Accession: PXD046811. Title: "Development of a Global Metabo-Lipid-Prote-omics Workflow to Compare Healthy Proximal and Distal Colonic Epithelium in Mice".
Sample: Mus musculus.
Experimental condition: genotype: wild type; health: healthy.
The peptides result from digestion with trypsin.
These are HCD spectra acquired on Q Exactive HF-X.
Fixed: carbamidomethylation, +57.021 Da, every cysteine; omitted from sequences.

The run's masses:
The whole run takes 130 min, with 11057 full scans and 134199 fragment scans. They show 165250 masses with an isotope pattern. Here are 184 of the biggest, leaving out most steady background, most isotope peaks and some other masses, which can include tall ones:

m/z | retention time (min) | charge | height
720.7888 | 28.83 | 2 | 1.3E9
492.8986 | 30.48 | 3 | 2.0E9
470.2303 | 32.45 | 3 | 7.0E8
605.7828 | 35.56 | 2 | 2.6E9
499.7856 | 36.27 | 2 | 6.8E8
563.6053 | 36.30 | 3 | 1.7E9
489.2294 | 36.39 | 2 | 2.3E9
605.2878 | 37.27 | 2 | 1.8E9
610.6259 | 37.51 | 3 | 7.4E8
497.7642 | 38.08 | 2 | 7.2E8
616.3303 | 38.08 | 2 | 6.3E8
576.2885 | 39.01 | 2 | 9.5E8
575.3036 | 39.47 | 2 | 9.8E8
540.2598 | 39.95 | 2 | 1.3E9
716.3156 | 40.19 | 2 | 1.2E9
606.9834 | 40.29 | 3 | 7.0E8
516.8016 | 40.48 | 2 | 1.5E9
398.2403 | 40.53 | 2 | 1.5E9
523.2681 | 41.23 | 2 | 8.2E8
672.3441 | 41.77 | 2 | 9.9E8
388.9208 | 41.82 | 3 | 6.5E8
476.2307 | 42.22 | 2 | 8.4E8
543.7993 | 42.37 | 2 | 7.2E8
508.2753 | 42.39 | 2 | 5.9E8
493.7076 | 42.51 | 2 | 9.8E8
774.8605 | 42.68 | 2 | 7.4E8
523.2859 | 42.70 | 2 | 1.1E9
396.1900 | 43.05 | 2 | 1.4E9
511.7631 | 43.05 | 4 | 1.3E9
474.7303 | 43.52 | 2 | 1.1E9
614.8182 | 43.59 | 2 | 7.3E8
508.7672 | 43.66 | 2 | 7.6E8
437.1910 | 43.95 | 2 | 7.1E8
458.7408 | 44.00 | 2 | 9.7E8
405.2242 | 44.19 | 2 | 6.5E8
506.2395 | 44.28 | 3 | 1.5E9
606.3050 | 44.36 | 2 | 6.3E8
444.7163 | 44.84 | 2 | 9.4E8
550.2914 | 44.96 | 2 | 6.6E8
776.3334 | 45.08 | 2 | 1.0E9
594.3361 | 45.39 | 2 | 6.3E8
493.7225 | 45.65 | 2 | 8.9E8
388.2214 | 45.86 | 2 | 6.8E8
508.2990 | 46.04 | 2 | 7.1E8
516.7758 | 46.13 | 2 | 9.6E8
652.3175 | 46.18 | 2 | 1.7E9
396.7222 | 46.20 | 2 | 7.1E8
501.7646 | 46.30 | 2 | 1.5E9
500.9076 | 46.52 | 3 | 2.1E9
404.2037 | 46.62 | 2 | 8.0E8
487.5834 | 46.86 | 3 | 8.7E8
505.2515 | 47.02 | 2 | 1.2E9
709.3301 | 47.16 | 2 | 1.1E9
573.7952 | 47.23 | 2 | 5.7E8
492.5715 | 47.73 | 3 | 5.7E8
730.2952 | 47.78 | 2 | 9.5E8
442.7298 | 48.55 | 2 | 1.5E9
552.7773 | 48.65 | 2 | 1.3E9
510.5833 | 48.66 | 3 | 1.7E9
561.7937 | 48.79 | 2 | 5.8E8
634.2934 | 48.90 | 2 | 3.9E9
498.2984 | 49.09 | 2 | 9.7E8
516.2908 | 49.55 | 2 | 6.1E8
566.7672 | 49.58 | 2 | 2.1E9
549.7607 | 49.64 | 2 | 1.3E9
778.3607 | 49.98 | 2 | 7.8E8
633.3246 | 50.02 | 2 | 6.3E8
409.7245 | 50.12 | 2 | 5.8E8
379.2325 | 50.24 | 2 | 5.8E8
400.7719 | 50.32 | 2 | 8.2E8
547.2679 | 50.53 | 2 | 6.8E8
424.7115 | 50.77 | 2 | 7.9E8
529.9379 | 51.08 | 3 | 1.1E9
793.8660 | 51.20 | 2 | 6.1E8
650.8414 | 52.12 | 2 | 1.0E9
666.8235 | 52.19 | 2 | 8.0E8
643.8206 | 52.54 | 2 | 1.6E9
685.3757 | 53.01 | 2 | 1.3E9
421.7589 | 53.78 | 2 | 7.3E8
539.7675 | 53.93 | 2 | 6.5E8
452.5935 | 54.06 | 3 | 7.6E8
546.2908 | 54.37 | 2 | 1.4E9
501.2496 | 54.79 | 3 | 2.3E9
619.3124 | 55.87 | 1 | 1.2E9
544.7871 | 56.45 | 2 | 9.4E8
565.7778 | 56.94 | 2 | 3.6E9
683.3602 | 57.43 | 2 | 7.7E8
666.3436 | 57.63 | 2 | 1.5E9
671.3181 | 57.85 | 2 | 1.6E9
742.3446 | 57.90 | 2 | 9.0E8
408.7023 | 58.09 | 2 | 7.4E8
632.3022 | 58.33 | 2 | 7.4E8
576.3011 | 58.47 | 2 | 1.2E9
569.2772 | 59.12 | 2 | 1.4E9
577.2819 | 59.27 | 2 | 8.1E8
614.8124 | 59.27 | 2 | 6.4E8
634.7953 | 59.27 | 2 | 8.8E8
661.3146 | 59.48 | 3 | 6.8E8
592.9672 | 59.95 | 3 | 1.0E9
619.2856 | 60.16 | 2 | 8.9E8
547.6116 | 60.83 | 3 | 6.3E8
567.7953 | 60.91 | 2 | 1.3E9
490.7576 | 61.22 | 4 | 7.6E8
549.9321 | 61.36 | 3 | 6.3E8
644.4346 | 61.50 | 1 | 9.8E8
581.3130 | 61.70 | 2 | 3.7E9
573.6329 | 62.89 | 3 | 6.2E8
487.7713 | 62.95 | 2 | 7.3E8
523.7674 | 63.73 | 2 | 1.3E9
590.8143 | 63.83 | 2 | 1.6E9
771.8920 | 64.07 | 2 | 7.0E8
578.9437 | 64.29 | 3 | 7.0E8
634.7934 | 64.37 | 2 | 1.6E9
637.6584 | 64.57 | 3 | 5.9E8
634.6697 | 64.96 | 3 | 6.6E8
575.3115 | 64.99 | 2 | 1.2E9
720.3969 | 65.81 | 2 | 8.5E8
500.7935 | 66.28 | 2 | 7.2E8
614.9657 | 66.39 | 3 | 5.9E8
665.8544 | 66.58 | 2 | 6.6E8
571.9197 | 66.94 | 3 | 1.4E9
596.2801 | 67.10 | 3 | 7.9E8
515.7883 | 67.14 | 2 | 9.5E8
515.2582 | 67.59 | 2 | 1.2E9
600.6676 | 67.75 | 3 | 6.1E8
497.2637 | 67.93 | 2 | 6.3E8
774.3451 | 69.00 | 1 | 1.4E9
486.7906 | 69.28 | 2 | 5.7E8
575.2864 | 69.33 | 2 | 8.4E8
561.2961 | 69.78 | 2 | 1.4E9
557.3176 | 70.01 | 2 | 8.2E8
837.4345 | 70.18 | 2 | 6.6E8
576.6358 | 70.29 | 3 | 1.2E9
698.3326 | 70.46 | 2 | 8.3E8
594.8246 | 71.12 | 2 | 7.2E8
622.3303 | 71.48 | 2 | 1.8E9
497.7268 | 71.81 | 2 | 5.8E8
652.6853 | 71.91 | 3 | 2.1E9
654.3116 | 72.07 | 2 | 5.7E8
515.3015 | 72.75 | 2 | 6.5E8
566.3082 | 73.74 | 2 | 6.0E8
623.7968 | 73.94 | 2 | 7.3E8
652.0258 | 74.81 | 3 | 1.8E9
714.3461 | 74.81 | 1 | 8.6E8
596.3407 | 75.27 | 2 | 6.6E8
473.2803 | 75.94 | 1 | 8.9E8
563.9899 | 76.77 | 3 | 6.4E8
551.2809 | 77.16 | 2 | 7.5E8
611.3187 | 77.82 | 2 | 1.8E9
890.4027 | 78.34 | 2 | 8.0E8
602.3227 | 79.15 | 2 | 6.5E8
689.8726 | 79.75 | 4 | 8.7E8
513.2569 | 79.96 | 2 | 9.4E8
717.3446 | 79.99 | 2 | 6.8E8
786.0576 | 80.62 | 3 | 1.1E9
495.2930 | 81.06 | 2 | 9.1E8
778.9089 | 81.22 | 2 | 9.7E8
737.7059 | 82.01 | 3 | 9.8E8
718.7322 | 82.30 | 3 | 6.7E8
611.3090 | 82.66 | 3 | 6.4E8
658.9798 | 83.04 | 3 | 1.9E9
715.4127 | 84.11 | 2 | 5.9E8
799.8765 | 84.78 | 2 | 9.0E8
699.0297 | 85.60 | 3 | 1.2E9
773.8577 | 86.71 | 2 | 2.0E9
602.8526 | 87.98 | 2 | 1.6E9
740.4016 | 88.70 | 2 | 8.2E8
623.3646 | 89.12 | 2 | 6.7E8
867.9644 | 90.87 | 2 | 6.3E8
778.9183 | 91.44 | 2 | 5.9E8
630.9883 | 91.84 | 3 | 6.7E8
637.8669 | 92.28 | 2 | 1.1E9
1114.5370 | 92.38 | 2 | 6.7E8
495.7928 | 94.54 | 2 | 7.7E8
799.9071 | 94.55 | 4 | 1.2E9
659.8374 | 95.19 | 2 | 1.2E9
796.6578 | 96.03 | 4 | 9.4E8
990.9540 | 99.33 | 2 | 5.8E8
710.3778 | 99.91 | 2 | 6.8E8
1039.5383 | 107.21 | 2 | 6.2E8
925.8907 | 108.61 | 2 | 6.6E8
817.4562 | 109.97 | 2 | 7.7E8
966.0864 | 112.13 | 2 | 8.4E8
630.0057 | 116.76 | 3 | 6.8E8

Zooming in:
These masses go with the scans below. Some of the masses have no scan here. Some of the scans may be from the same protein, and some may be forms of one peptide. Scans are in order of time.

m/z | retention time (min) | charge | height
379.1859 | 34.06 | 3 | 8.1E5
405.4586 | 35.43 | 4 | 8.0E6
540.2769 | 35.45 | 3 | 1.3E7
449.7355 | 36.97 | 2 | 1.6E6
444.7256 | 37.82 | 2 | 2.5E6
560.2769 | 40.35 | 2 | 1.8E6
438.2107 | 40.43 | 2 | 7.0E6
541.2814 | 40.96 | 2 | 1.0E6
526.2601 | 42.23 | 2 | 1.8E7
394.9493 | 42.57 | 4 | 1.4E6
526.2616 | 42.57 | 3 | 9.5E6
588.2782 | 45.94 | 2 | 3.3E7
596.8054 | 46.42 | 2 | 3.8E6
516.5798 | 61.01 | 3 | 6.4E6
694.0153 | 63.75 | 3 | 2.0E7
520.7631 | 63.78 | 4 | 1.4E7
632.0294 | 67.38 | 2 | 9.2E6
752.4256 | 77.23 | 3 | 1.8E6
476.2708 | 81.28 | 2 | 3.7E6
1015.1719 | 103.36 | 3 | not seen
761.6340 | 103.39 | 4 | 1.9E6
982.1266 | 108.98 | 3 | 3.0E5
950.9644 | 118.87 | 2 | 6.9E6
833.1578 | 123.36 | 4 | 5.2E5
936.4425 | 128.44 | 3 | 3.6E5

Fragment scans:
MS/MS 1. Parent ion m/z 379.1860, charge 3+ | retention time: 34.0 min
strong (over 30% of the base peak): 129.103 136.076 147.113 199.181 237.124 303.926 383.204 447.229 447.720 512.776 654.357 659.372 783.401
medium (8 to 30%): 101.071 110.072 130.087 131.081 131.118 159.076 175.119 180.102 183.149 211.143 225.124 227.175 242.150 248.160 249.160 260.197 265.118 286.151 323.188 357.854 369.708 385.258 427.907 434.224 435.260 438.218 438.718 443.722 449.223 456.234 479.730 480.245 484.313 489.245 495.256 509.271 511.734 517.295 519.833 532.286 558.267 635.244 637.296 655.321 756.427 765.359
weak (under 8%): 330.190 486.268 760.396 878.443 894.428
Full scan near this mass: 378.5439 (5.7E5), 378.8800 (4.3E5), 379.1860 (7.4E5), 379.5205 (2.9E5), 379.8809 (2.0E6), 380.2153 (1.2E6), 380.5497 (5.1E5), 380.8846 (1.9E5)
Possible sequences: {"LM(+15.99)DDLDRNK": "90%"}
Labelled peaks: {"y_1": 147.113, "y_2++": 131.081, "y_4": 532.286, "y_5++": 323.188, "y_6": 760.396, "y_7++": 438.218, "y_8++": 511.734, "y_1-H2O": 129.103, "y_1-NH3": 130.087, "p-CH4SO+++": 357.854}
Apparently also in the isolation window: ILQEHEQIK/3 at m/z 379.88, with b_2 227.175, y_2 260.197, y_4 517.295, y_5 654.357, y_6 783.401, b_7 878.443

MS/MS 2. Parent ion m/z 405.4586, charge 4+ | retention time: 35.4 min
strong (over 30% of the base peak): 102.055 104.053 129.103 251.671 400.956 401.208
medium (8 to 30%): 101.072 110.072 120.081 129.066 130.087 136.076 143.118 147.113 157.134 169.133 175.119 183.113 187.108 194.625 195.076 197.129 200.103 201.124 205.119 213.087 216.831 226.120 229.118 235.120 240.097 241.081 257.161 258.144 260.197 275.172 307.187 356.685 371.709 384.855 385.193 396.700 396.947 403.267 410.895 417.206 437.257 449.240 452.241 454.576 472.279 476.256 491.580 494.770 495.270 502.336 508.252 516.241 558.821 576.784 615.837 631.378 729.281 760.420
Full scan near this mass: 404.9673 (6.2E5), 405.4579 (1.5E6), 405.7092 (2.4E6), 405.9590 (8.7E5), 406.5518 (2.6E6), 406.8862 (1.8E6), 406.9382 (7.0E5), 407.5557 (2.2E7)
Possible sequences: {"QEMNKDLEEVKQK": "99%"}
Labelled peaks: {"y_1": 147.113, "y_2": 275.172, "y_3": 403.267, "y_4": 502.336, "y_4++": 251.671, "y_5": 631.378, "y_6": 760.420, "y_7++": 437.257, "y_8++": 494.770, "y_9++": 558.821, "y_10++": 615.837, "y_10+++": 410.895, "y_11+++": 454.576, "y_1-H2O": 129.103, "y_1-NH3": 130.087, "y_2-H2O": 257.161, "y_2-NH3": 258.144, "y_5-H2O++": 307.187, "y_6-H2O++": 371.709, "b_2-H2O": 240.097, "b_2-NH3": 241.081, "b_6-NH3": 729.281, "a_1": 101.072, "p-H2O++++": 400.956, "int DL-CO": 201.124, "int DL": 229.118, "Imm-E": 102.055, "Imm-M": 104.053, "p-H2O++++ 13C": 401.208, "y_8++ 13C": 495.270}

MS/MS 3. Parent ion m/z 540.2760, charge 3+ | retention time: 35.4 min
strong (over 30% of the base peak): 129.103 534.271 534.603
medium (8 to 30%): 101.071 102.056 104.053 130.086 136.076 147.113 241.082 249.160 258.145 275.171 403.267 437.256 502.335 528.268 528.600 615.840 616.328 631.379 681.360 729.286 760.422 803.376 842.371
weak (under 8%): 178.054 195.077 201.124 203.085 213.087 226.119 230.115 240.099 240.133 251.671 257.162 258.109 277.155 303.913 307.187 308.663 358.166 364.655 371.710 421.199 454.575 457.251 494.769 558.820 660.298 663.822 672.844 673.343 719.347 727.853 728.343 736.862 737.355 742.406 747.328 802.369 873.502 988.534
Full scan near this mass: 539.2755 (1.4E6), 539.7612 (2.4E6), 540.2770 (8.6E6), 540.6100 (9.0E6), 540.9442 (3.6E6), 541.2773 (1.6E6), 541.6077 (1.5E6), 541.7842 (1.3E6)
The same neutral mass as scan 2, at another charge and at about the same time. The peaks in common include that scan's y_4++, y_5, y_6, y_7++, y_8++, y_9++, y_10++ and y_11+++.
Possible sequences: {"QEMNKDLEEVKQK": "99%"}
Labelled peaks: {"y_1": 147.113, "y_2": 275.171, "y_3": 403.267, "y_4": 502.335, "y_4++": 251.671, "y_5": 631.379, "y_6": 760.422, "y_7": 873.502, "y_7++": 437.256, "y_8": 988.534, "y_8++": 494.769, "y_9++": 558.820, "y_10++": 615.840, "y_11++": 681.360, "y_11+++": 454.575, "b_2": 258.109, "b_12++": 736.862, "y_1-H2O": 129.103, "y_1-NH3": 130.086, "y_2-H2O": 257.162, "y_2-NH3": 258.145, "y_5-H2O++": 307.187, "y_6-H2O": 742.406, "y_6-H2O++": 371.710, "y_11-NH3++": 672.844, "b_2-H2O": 240.099, "b_2-NH3": 241.082, "b_6-NH3": 729.286, "b_6-H2O++": 364.655, "b_7-NH3": 842.371, "b_7-H2O++": 421.199, "b_11-H2O++": 663.822, "b_12-H2O++": 727.853, "b_12-NH3++": 728.343, "a_1": 101.071, "a_2": 230.115, "p-H2O+++": 534.271, "p-NH3+++": 534.603, "Imm-E": 102.056, "Imm-M": 104.053, "y_11-NH3++ 13C": 673.343}

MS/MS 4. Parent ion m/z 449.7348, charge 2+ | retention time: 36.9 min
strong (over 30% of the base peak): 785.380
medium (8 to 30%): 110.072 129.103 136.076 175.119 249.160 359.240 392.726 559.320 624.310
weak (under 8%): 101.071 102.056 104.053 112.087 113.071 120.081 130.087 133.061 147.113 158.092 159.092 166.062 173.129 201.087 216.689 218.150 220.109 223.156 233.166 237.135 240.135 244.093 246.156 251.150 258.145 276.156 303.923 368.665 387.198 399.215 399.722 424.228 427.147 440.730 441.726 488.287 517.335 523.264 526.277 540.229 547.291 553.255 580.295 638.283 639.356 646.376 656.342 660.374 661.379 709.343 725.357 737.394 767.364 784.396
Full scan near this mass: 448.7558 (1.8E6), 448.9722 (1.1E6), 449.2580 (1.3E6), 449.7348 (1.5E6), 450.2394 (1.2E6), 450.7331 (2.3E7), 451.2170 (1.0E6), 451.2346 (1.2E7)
Possible sequences: {"LQ(-17.03)DAEIAR": "70%"}
Labelled peaks: {"y_1": 175.119, "y_2": 246.156, "y_3": 359.240, "y_4": 488.287, "y_5": 559.320, "y_7": 785.380, "b_5": 540.229, "y_1-NH3": 158.092, "y_6-H2O": 656.342, "y_7-H2O": 767.364, "p-H2O++": 440.730, "int Q(-17.03)DAE": 427.147, "Imm-E": 102.056, "Imm-R-NH3": 112.087}

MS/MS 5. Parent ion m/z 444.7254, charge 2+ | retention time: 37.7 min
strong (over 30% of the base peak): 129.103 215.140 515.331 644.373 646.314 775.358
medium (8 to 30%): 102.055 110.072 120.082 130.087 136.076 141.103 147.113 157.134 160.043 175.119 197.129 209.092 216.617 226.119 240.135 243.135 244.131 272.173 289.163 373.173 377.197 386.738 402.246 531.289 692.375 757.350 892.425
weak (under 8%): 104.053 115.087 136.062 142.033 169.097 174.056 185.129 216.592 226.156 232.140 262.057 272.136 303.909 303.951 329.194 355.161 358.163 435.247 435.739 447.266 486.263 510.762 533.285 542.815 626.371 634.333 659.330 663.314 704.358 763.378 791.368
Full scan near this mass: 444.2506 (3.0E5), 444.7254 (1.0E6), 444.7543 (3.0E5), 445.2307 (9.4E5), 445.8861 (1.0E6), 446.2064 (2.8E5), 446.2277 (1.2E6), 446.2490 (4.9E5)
Possible sequences: {"LEDELNR": "60%", "LEDELGGR": "30%"}
More than one peptide fits the precursor and some of the fragments.
Labelled peaks for the first candidate: {"y_1": 175.119, "y_2": 289.163, "y_3": 402.246, "y_4": 531.289, "y_5": 646.314, "y_6": 775.358, "b_2": 243.135, "b_3": 358.163, "y_2-NH3": 272.136, "y_6-H2O": 757.350, "a_2": 215.140, "Imm-E": 102.055}

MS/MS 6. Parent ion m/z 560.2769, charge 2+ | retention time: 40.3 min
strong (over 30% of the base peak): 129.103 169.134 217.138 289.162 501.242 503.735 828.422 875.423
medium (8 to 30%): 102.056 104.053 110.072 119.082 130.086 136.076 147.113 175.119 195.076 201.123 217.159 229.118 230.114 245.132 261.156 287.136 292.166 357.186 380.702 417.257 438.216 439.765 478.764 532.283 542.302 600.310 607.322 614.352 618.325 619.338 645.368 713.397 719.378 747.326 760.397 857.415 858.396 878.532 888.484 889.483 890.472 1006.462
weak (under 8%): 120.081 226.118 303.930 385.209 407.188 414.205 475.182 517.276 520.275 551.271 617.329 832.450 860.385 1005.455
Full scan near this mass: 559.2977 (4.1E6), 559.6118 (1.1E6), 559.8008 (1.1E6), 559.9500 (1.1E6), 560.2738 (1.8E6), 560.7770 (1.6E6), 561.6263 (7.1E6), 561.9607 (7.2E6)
Against scan 1, this peptide measures about 16.00 Da lighter. Shared peaks include scan 1's y_1, y_4, y_6 and y_7++. Shifted by that mass, divided by the ion's charge: scan 1's y_8++ to 503.735.
Possible sequences: {"LMDDLDRNK": "99%"}
Labelled peaks: {"y_1": 147.113, "y_2": 261.156, "y_3": 417.257, "y_4": 532.283, "y_5": 645.368, "y_6": 760.397, "y_6++": 380.702, "y_7": 875.423, "y_7++": 438.216, "y_8": 1006.462, "y_8++": 503.735, "b_2": 245.132, "b_4": 475.182, "y_1-H2O": 129.103, "y_1-NH3": 130.086, "y_7-H2O": 857.415, "y_7-NH3": 858.396, "a_2": 217.138, "p-H2O++": 551.271, "Imm-M": 104.053}
Apparently also in the isolation window: YKDLVPDNR/2 at m/z 560.29, with y_1 175.119, y_2 289.162, b_2 292.166, y_4 501.242, b_4 520.275, y_5 600.310, y_6 713.397, y_7 828.422

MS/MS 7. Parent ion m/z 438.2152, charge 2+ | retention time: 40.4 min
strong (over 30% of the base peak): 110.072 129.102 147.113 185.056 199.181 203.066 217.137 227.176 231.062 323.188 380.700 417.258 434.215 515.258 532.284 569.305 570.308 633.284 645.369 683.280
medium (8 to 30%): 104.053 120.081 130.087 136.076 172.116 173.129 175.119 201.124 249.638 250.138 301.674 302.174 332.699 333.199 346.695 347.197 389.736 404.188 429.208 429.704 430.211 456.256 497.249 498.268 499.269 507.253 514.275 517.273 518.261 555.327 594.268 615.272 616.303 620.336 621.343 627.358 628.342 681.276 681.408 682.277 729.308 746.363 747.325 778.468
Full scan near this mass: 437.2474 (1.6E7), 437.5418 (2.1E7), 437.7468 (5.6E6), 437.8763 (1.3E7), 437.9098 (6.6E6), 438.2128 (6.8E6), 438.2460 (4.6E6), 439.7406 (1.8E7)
Compared with scan 6, this peptide measures about 244.12 Da lighter. Recurring here: scan 6's y_1, y_3, y_4, y_5 and y_6++. Shifted by that mass: scan 6's b_4 to 231.062 (b_2 here).
Possible sequences: {"DDLDRNK": "99%"}
Labelled peaks: {"y_1": 147.113, "y_3": 417.258, "y_4": 532.284, "y_5": 645.369, "y_5++": 323.188, "y_6++": 380.700, "b_2": 231.062, "b_5": 615.272, "y_1-H2O": 129.102, "y_1-NH3": 130.087, "y_4-H2O": 514.275, "y_4-NH3": 515.258, "y_5-H2O": 627.358, "y_5-NH3": 628.342, "a_2": 203.066, "p-H2O++": 429.208, "p-NH3++": 429.704}

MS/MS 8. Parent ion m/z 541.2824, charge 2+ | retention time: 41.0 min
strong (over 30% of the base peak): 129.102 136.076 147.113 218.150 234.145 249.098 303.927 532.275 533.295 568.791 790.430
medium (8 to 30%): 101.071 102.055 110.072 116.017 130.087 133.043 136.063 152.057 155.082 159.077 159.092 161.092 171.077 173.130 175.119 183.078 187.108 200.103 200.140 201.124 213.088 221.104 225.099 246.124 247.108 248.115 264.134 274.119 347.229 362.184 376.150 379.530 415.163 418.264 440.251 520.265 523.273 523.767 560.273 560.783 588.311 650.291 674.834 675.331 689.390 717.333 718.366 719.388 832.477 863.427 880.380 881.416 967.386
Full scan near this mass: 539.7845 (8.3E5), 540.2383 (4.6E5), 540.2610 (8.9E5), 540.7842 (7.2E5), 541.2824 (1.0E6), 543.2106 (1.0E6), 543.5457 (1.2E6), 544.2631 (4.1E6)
Possible sequences: {"QYTGVN(+0.98)AISK": "99%"}
Labelled peaks: {"y_1": 147.113, "y_2": 234.145, "y_3": 347.229, "y_4": 418.264, "y_5": 533.295, "y_7": 689.390, "y_8": 790.430, "y_1-H2O": 129.102, "y_1-NH3": 130.087, "b_2-H2O": 274.119, "b_3-NH3": 376.150, "a_1": 101.071, "a_2": 264.134, "p-H2O++": 532.275, "Imm-Y": 136.076}

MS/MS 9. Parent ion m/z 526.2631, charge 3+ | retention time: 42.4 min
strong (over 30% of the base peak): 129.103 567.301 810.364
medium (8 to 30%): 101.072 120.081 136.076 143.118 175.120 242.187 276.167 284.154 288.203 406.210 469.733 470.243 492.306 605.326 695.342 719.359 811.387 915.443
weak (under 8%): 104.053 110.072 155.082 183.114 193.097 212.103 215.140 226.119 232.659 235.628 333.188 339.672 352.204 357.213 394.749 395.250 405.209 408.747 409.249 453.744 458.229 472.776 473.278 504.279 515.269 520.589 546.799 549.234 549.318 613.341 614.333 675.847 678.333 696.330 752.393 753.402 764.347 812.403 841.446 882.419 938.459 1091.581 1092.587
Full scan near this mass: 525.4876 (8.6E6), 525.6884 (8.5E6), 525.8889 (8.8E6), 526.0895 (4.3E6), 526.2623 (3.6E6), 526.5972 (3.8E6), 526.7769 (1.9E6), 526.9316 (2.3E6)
Possible sequences: {"KGTMMIGYQPHGTR": "99%"}
Labelled peaks: {"y_1": 175.120, "y_2": 276.167, "y_3": 333.188, "y_4": 470.243, "y_4++": 235.628, "y_5": 567.301, "y_5++": 284.154, "y_8": 915.443, "y_8++": 458.229, "y_12++": 696.330, "b_7": 719.359, "b_8": 882.419, "y_6-NH3": 678.333, "y_6-NH3++": 339.672, "p-NH3+++": 520.589, "Imm-Q": 101.072, "Imm-M": 104.053, "Imm-H": 110.072, "Imm-Y": 136.076}

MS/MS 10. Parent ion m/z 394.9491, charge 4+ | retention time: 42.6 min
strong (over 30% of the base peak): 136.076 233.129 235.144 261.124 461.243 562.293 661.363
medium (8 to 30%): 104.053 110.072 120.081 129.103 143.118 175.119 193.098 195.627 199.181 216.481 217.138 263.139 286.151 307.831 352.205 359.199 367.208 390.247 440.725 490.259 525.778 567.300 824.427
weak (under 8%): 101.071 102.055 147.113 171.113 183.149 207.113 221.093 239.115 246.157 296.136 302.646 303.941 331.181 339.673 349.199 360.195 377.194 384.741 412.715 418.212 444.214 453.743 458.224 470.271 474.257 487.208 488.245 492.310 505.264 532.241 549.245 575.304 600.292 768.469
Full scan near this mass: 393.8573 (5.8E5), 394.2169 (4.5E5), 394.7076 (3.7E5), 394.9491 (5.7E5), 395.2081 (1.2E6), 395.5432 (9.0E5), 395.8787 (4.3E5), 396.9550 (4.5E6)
Same neutral mass as scan 9, in a different charge state and at about the same time. Recurring here: that scan's y_1, y_5 and y_8++.
Possible sequences: {"KGTMMIGYQPHGTR": "90%"}
Labelled peaks: {"y_1": 175.119, "y_5": 567.300, "y_8++": 458.224, "b_4": 418.212, "y_6-NH3++": 339.673, "int HGT": 296.136, "Imm-Q": 101.071, "Imm-M": 104.053, "Imm-H": 110.072, "Imm-Y": 136.076}
Apparently also in the isolation window: YVPYVGDSKR/3 at m/z 395.21, with b_2 263.139, b_3 360.195, y_3 390.247, y_5 562.293, y_6 661.363, y_7 824.427

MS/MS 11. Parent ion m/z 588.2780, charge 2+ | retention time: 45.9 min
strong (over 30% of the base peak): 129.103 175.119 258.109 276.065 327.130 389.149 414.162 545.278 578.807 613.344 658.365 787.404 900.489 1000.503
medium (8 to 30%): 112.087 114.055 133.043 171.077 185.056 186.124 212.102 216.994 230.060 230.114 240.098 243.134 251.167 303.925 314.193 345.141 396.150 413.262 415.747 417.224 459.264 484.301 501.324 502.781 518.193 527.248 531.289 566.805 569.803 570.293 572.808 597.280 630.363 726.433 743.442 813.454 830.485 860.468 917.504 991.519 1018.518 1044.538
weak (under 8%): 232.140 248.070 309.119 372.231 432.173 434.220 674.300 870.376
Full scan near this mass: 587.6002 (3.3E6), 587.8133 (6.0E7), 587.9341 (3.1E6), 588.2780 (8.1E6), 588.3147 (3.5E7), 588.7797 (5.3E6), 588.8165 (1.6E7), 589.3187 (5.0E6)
Possible sequences: {"CDLEIQANGR": "99%"}
Labelled peaks: {"y_1": 175.119, "y_2": 232.140, "y_4": 417.224, "y_5": 545.278, "y_6": 658.365, "y_7": 787.404, "y_8": 900.489, "b_2": 276.065, "b_3": 389.149, "b_4": 518.193, "a_1": 133.043, "a_2": 248.070, "Imm-R-NH3": 112.087}

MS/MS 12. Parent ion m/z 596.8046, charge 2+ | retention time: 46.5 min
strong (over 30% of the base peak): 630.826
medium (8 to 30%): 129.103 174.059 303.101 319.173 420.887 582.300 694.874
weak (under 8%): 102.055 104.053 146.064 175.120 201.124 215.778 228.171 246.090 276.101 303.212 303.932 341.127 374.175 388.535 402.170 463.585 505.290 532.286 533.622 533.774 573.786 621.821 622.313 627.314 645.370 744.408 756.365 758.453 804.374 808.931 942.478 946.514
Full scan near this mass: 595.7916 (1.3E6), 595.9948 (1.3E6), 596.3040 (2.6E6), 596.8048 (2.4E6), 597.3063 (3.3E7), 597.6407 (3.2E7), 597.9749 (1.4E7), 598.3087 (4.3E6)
Possible sequences: {"MSSELINVSGR": "90%", "MNGMLLNDRK with an M+1 precursor": "5%"}
More than one peptide fits the precursor and some of the fragments.
Labelled peaks for the first candidate: {"y_1": 175.120, "y_3": 319.173, "y_5": 532.286, "y_6": 645.370, "y_7": 758.453, "Imm-E": 102.055, "Imm-M": 104.053}

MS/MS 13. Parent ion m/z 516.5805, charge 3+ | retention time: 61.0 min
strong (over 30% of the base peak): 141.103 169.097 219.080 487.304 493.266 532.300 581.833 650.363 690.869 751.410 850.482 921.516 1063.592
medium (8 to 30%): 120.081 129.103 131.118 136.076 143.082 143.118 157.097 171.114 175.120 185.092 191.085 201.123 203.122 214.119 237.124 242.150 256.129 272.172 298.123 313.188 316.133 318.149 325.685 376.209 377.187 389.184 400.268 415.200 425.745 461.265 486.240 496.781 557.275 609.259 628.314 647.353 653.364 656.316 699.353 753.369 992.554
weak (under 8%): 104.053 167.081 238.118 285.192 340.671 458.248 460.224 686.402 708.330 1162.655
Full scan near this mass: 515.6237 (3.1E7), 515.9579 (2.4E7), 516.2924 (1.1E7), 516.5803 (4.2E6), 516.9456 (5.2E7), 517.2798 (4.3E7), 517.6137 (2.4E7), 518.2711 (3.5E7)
Possible sequences: {"DLEHNVSPGYNFR": "90%"}
Labelled peaks: {"y_1": 175.120, "y_5": 656.316, "y_6": 753.369, "y_6++": 377.187, "b_5": 609.259, "b_6": 708.330, "b_7-H2O++": 389.184, "a_2": 201.123, "Imm-F": 120.081, "Imm-Y": 136.076}
Apparently also in the isolation window: APSMVAAAVTYSKPR/3 at m/z 516.95, with b_2 169.097, b_3 256.129, y_2 272.172, y_3 400.268, b_5 486.240, b_6 557.275, b_7 628.314, y_5 650.363, b_8 699.353, y_6 751.410, y_7 850.482, y_8 921.516, y_9 992.554, y_10 1063.592, y_11 1162.655

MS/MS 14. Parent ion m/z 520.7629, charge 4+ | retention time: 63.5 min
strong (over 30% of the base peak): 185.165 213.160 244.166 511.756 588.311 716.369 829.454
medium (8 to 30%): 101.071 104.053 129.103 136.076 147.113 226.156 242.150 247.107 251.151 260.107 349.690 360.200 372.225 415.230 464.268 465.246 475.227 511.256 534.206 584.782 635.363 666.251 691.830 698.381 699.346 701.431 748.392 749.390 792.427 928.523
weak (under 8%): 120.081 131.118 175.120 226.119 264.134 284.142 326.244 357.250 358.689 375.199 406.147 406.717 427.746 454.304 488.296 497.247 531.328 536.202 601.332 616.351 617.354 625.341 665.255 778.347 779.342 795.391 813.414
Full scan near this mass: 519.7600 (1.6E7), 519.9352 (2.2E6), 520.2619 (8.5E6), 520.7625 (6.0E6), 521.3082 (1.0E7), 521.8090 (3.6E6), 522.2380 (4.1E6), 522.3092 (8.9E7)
Possible sequences: {"KRNPEPWEMVDPTQPQK": "85%"}
Labelled peaks: {"y_1": 147.113, "y_3": 372.225, "y_5": 601.332, "y_6": 698.381, "y_6++": 349.690, "y_7": 813.414, "b_5": 625.341, "b_9++": 584.782, "b_11++": 691.830, "y_1-H2O": 129.103, "y_7-H2O": 795.391, "Imm-Q": 101.071, "Imm-M": 104.053}
Apparently also in the isolation window: IVLQIDNAR/2 at m/z 521.31, with y_1 175.120, b_2 213.160, b_3 326.244, y_3 360.200, b_4 454.304, y_4 475.227, y_5 588.311, y_6 716.369, y_7 829.454, y_8 928.523

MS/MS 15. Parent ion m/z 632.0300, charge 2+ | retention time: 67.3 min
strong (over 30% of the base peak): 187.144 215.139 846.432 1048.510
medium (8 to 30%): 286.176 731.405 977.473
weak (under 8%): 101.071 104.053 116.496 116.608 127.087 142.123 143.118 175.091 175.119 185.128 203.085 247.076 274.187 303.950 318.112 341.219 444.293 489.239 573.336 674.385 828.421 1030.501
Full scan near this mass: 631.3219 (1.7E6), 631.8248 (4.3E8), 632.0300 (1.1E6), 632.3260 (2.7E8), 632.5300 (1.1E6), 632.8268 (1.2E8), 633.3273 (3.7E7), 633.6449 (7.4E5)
Possible sequences: no peptide assigned

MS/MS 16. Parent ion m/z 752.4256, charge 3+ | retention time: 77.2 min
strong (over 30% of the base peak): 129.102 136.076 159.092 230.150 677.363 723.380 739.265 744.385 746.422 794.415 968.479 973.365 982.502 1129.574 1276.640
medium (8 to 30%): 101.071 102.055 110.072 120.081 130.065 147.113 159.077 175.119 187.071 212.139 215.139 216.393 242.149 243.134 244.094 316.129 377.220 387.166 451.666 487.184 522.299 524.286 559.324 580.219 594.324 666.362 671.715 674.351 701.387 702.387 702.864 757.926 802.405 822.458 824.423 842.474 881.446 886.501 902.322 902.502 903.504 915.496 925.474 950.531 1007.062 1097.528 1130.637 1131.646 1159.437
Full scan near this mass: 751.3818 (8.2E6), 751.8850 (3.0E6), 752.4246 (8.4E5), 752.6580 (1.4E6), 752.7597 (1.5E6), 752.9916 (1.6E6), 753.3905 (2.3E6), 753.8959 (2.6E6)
Possible sequences: {"ELIQKELTIGSKLQDAEIAR": "99%"}
Labelled peaks: {"y_1": 175.119, "y_5": 559.324, "y_6": 674.351, "y_7": 802.405, "y_8": 915.496, "y_9++": 522.299, "y_10": 1130.637, "y_11++": 594.324, "y_13++": 701.387, "y_14++": 757.926, "y_15++": 822.458, "y_16++": 886.501, "y_17++": 950.531, "y_18++": 1007.062, "y_18+++": 671.715, "b_2": 243.134, "a_1": 102.055, "a_2": 215.139, "p-H2O+++": 746.422, "Imm-Q": 101.071, "y_10 13C": 1131.646}

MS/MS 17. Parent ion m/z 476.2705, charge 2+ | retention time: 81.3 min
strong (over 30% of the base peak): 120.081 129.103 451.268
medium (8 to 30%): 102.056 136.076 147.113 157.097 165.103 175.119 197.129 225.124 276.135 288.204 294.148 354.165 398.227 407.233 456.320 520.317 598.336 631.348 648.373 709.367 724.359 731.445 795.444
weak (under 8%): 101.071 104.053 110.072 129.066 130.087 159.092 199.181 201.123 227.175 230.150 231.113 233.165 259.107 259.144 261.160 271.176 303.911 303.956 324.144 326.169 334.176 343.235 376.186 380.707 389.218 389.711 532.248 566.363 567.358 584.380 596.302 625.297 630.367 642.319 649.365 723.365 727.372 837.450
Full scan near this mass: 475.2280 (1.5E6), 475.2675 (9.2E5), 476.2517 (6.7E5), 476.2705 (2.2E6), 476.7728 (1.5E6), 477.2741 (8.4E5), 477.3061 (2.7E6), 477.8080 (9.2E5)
Possible sequences: {"GVFQILM(+15.99)K": "99%"}
Labelled peaks: {"y_1": 147.113, "y_2": 294.148, "y_3": 407.233, "y_4": 520.317, "y_5": 648.373, "y_6": 795.444, "y_6++": 398.227, "b_2": 157.097, "y_1-NH3": 130.087, "y_2-CH4SO": 230.150, "y_3-CH4SO": 343.235, "y_4-CH4SO": 456.320, "y_5-CH4SO": 584.380, "y_5-NH3": 631.348, "y_6-CH4SO": 731.445, "y_6-NH3++": 389.711, "a_2": 129.103, "int IL-CO": 199.181, "int IL": 227.175, "int FQ": 276.135, "int FQI": 389.218, "Imm-Q": 101.071, "Imm-M": 104.053, "Imm-F": 120.081}

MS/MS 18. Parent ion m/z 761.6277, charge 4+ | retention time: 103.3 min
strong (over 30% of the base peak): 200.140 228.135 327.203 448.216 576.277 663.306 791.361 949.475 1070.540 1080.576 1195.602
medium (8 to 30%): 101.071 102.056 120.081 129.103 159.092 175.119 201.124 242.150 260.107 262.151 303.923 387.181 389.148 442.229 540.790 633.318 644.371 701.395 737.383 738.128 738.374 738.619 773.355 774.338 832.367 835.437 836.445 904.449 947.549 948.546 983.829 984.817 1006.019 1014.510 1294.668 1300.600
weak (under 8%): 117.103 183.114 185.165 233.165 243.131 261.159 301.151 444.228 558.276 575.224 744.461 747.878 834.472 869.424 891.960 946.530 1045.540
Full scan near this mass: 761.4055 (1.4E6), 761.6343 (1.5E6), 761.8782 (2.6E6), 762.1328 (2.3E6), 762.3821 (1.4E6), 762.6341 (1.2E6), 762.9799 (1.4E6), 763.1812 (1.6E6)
Possible sequences: {"VCEWKEPEELKQLLDLELQSQGESR": "90%"}
Labelled peaks: {"y_1": 175.119, "y_2": 262.151, "y_4": 448.216, "y_5": 576.277, "y_6": 663.306, "y_7": 791.361, "y_8": 904.449, "b_2": 260.107, "b_3": 389.148, "b_4": 575.224, "b_6": 832.367, "b_10": 1300.600, "b_14++": 891.960, "b_15++": 949.475, "b_15+++": 633.318, "b_16++": 1006.019, "b_17++": 1070.540, "y_7-H2O": 773.355, "y_7-NH3": 774.338, "y_7-H2O++": 387.181, "int QL": 242.150, "int EWK": 444.228, "Imm-Q": 101.071, "Imm-E": 102.056, "Imm-W": 159.092}

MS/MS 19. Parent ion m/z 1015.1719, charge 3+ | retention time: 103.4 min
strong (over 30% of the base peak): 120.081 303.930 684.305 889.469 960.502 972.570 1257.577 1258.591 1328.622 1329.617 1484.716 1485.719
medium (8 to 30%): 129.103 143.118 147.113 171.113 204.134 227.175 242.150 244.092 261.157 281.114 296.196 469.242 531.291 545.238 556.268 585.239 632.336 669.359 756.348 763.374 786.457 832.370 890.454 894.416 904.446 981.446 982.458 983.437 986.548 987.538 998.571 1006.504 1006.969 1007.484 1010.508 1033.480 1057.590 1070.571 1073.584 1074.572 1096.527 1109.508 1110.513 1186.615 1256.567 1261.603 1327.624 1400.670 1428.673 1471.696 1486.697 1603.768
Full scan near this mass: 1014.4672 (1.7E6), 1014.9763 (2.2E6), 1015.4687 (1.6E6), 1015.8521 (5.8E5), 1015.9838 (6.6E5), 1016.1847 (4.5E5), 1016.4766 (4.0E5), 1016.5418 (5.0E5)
Possible sequences: {"VCEWKEPEELKQLLDLELQSQGESR": "60%", "LSRGSIDREDGSFQGPTGNQHIYQPVGK": "5%"}
More than one peptide fits the precursor and some of the fragments.
Labelled peaks for the first candidate: {"y_8": 904.446, "y_9": 1033.480, "y_11": 1261.603, "b_6": 832.370, "b_11": 1428.673, "b_9-H2O++": 585.239}
Apparently also in the isolation window: GLENMGVAFQSMMTGGNVGK/2 at m/z 1014.47, with y_1 147.113, b_2 171.113, y_2 204.134, y_6 531.291, b_5 545.238, y_7 632.336, y_8 763.374, y_9 894.416, y_10 981.446, y_11 1109.508, y_12 1256.567

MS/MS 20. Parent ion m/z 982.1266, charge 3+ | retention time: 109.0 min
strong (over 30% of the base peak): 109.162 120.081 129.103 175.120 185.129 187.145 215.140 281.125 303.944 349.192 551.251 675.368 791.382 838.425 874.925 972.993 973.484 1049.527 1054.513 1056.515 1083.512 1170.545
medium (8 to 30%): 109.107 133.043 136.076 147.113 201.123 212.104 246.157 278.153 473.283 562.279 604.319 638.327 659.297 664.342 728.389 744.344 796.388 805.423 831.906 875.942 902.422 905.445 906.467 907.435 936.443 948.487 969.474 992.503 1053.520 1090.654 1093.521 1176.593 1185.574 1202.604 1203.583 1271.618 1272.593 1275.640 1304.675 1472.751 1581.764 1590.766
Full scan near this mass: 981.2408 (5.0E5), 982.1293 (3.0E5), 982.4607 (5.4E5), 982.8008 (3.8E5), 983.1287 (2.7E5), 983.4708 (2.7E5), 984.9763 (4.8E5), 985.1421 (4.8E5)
Possible sequences: {"ALVGWNSGDGVFCPGGSISNMYAMNLAR": "90%"}
Labelled peaks: {"y_1": 175.120, "y_2": 246.157, "y_4": 473.283, "y_6": 675.368, "y_7": 838.425, "y_8": 969.474, "y_9": 1083.512, "y_10": 1170.545, "y_15": 1581.764, "y_15++": 791.382, "b_2": 185.129, "b_11": 1056.515, "b_12": 1203.583, "b_12-H2O": 1185.574, "int PGG": 212.104, "Imm-F": 120.081, "Imm-C(cam)": 133.043, "Imm-Y": 136.076}

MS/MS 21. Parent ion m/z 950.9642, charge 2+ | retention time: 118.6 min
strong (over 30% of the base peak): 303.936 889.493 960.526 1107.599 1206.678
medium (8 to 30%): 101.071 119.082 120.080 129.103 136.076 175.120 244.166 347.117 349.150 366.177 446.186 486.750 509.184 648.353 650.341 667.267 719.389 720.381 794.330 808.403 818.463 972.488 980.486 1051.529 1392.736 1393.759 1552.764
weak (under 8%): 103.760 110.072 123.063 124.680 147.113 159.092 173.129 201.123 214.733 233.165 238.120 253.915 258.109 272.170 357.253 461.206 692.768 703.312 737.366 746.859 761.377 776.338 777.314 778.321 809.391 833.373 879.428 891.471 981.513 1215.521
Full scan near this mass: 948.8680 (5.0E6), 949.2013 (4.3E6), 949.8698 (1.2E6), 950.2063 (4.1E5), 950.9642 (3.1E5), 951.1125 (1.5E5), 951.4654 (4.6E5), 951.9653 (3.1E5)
Possible sequences: {"YGQCWVFAAVACTVLR": "99%"}
Labelled peaks: {"y_1": 175.120, "y_5": 648.353, "y_6": 719.389, "y_7": 818.463, "y_8": 889.493, "y_9": 960.526, "y_10": 1107.599, "y_11": 1206.678, "y_12": 1392.736, "y_13": 1552.764, "b_3": 349.150, "b_4": 509.184, "b_6": 794.330, "b_6-NH3": 777.314, "int TV-CO": 173.129, "int TV": 201.123, "int CW": 347.117, "int CWV": 446.186, "Imm-Q": 101.071, "Imm-F": 120.080, "Imm-Y": 136.076, "Imm-W": 159.092}

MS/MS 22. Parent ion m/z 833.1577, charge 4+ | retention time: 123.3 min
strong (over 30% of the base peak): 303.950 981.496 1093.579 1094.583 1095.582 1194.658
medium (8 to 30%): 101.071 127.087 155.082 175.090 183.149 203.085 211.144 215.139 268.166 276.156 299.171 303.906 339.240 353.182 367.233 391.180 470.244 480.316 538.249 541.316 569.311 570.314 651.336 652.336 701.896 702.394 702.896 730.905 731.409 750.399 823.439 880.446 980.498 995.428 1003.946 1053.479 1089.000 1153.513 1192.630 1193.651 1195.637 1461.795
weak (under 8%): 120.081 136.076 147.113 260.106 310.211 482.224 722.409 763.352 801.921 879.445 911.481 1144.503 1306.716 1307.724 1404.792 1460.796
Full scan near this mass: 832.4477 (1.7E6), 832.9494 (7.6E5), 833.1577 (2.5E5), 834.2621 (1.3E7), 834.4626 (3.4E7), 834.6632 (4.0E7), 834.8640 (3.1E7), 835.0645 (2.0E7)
Possible sequences: {"EIQELGQLIQAVQQCIEAAGHEHQPDMQK with an M+1 precursor": "55%"}
Labelled peaks: {"y_1": 147.113, "y_17++": 1003.946, "y_18++": 1053.479, "y_19++": 1089.000, "b_8": 911.481, "y_8-NH3": 995.428, "b_3-H2O": 353.182, "b_4-H2O": 482.224, "b_6-H2O": 652.336, "a_2": 215.139, "Imm-Q": 101.071}

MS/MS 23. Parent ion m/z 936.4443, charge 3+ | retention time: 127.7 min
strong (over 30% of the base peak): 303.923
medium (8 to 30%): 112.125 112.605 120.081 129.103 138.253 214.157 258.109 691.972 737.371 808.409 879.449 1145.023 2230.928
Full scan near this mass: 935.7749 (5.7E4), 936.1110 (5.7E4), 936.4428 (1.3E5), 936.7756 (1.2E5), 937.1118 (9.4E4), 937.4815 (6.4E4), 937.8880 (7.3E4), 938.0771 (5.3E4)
Possible sequences: not identified

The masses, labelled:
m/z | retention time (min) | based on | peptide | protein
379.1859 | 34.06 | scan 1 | LM(+15.99)DDLDRNK | S100a6
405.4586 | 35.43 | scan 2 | QEMNKDLEEVKQK | Apoa1
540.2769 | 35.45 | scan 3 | QEMNKDLEEVKQK | Apoa1
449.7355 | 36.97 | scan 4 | LQ(-17.03)DAEIAR (uncertain) | S100a6, if the peptide is right
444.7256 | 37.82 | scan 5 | LEDELNR (uncertain) | -
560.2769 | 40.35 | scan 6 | LMDDLDRNK | S100a6
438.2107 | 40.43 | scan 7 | DDLDRNK | S100a6
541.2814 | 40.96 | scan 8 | QYTGVN(+0.98)AISK | Actr3
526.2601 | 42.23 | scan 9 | KGTMMIGYQPHGTR | Csad
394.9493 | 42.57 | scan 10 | KGTMMIGYQPHGTR | Csad
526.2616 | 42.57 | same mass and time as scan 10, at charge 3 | KGTMMIGYQPHGTR | Csad
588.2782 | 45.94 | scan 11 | CDLEIQANGR | Tgm2
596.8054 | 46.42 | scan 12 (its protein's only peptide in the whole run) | MSSELINVSGR | Rp1 (rests on one peptide)
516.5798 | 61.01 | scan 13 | DLEHNVSPGYNFR | P2rx4
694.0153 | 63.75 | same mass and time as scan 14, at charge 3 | KRNPEPWEMVDPTQPQK | Nmes1
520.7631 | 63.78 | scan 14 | KRNPEPWEMVDPTQPQK | Nmes1
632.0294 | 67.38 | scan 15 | unknown | -
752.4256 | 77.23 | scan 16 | ELIQKELTIGSKLQDAEIAR | S100a6
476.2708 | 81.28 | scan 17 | GVFQILM(+15.99)K | Nmes1
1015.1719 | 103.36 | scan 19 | VCEWKEPEELKQLLDLELQSQGESR (uncertain) | Csad, if the peptide is right
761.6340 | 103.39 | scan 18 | VCEWKEPEELKQLLDLELQSQGESR | Csad
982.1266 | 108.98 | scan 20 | ALVGWNSGDGVFCPGGSISNMYAMNLAR | Csad
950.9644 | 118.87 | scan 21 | YGQCWVFAAVACTVLR | Tgm2
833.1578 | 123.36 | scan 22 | EIQELGQLIQAVQQCIEAAGHEHQPDMQK with an M+1 precursor (uncertain) | Vps16, if the peptide is right
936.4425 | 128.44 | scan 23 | unknown | -

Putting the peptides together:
- Scans 1, 6, 7 and 16: 3 peptides of Protein S100-A6 (S100a6, P14069). These scans cover residues 36-64 of its 89 residues. Scan 4 may belong here too.
- Scans 9, 10, 18 and 20: 3 peptides of Cysteine sulfinic acid decarboxylase (Csad, Q9DBE0). These scans cover residues 43-67, 137-164 and 448-461 of its 493 residues. Scan 19 may belong here too.
- Scans 11 and 21: 2 peptides of Protein-glutamine gamma-glutamyltransferase 2 (Tgm2, P21981). These scans cover residues 10-19 and 274-289 of its 686 residues.
- Scans 14 and 17: 2 peptides of Normal mucosa of esophagus-specific gene 1 protein (Nmes1, Q810Q5). These scans cover residues 2-9 and 45-61 of its 83 residues.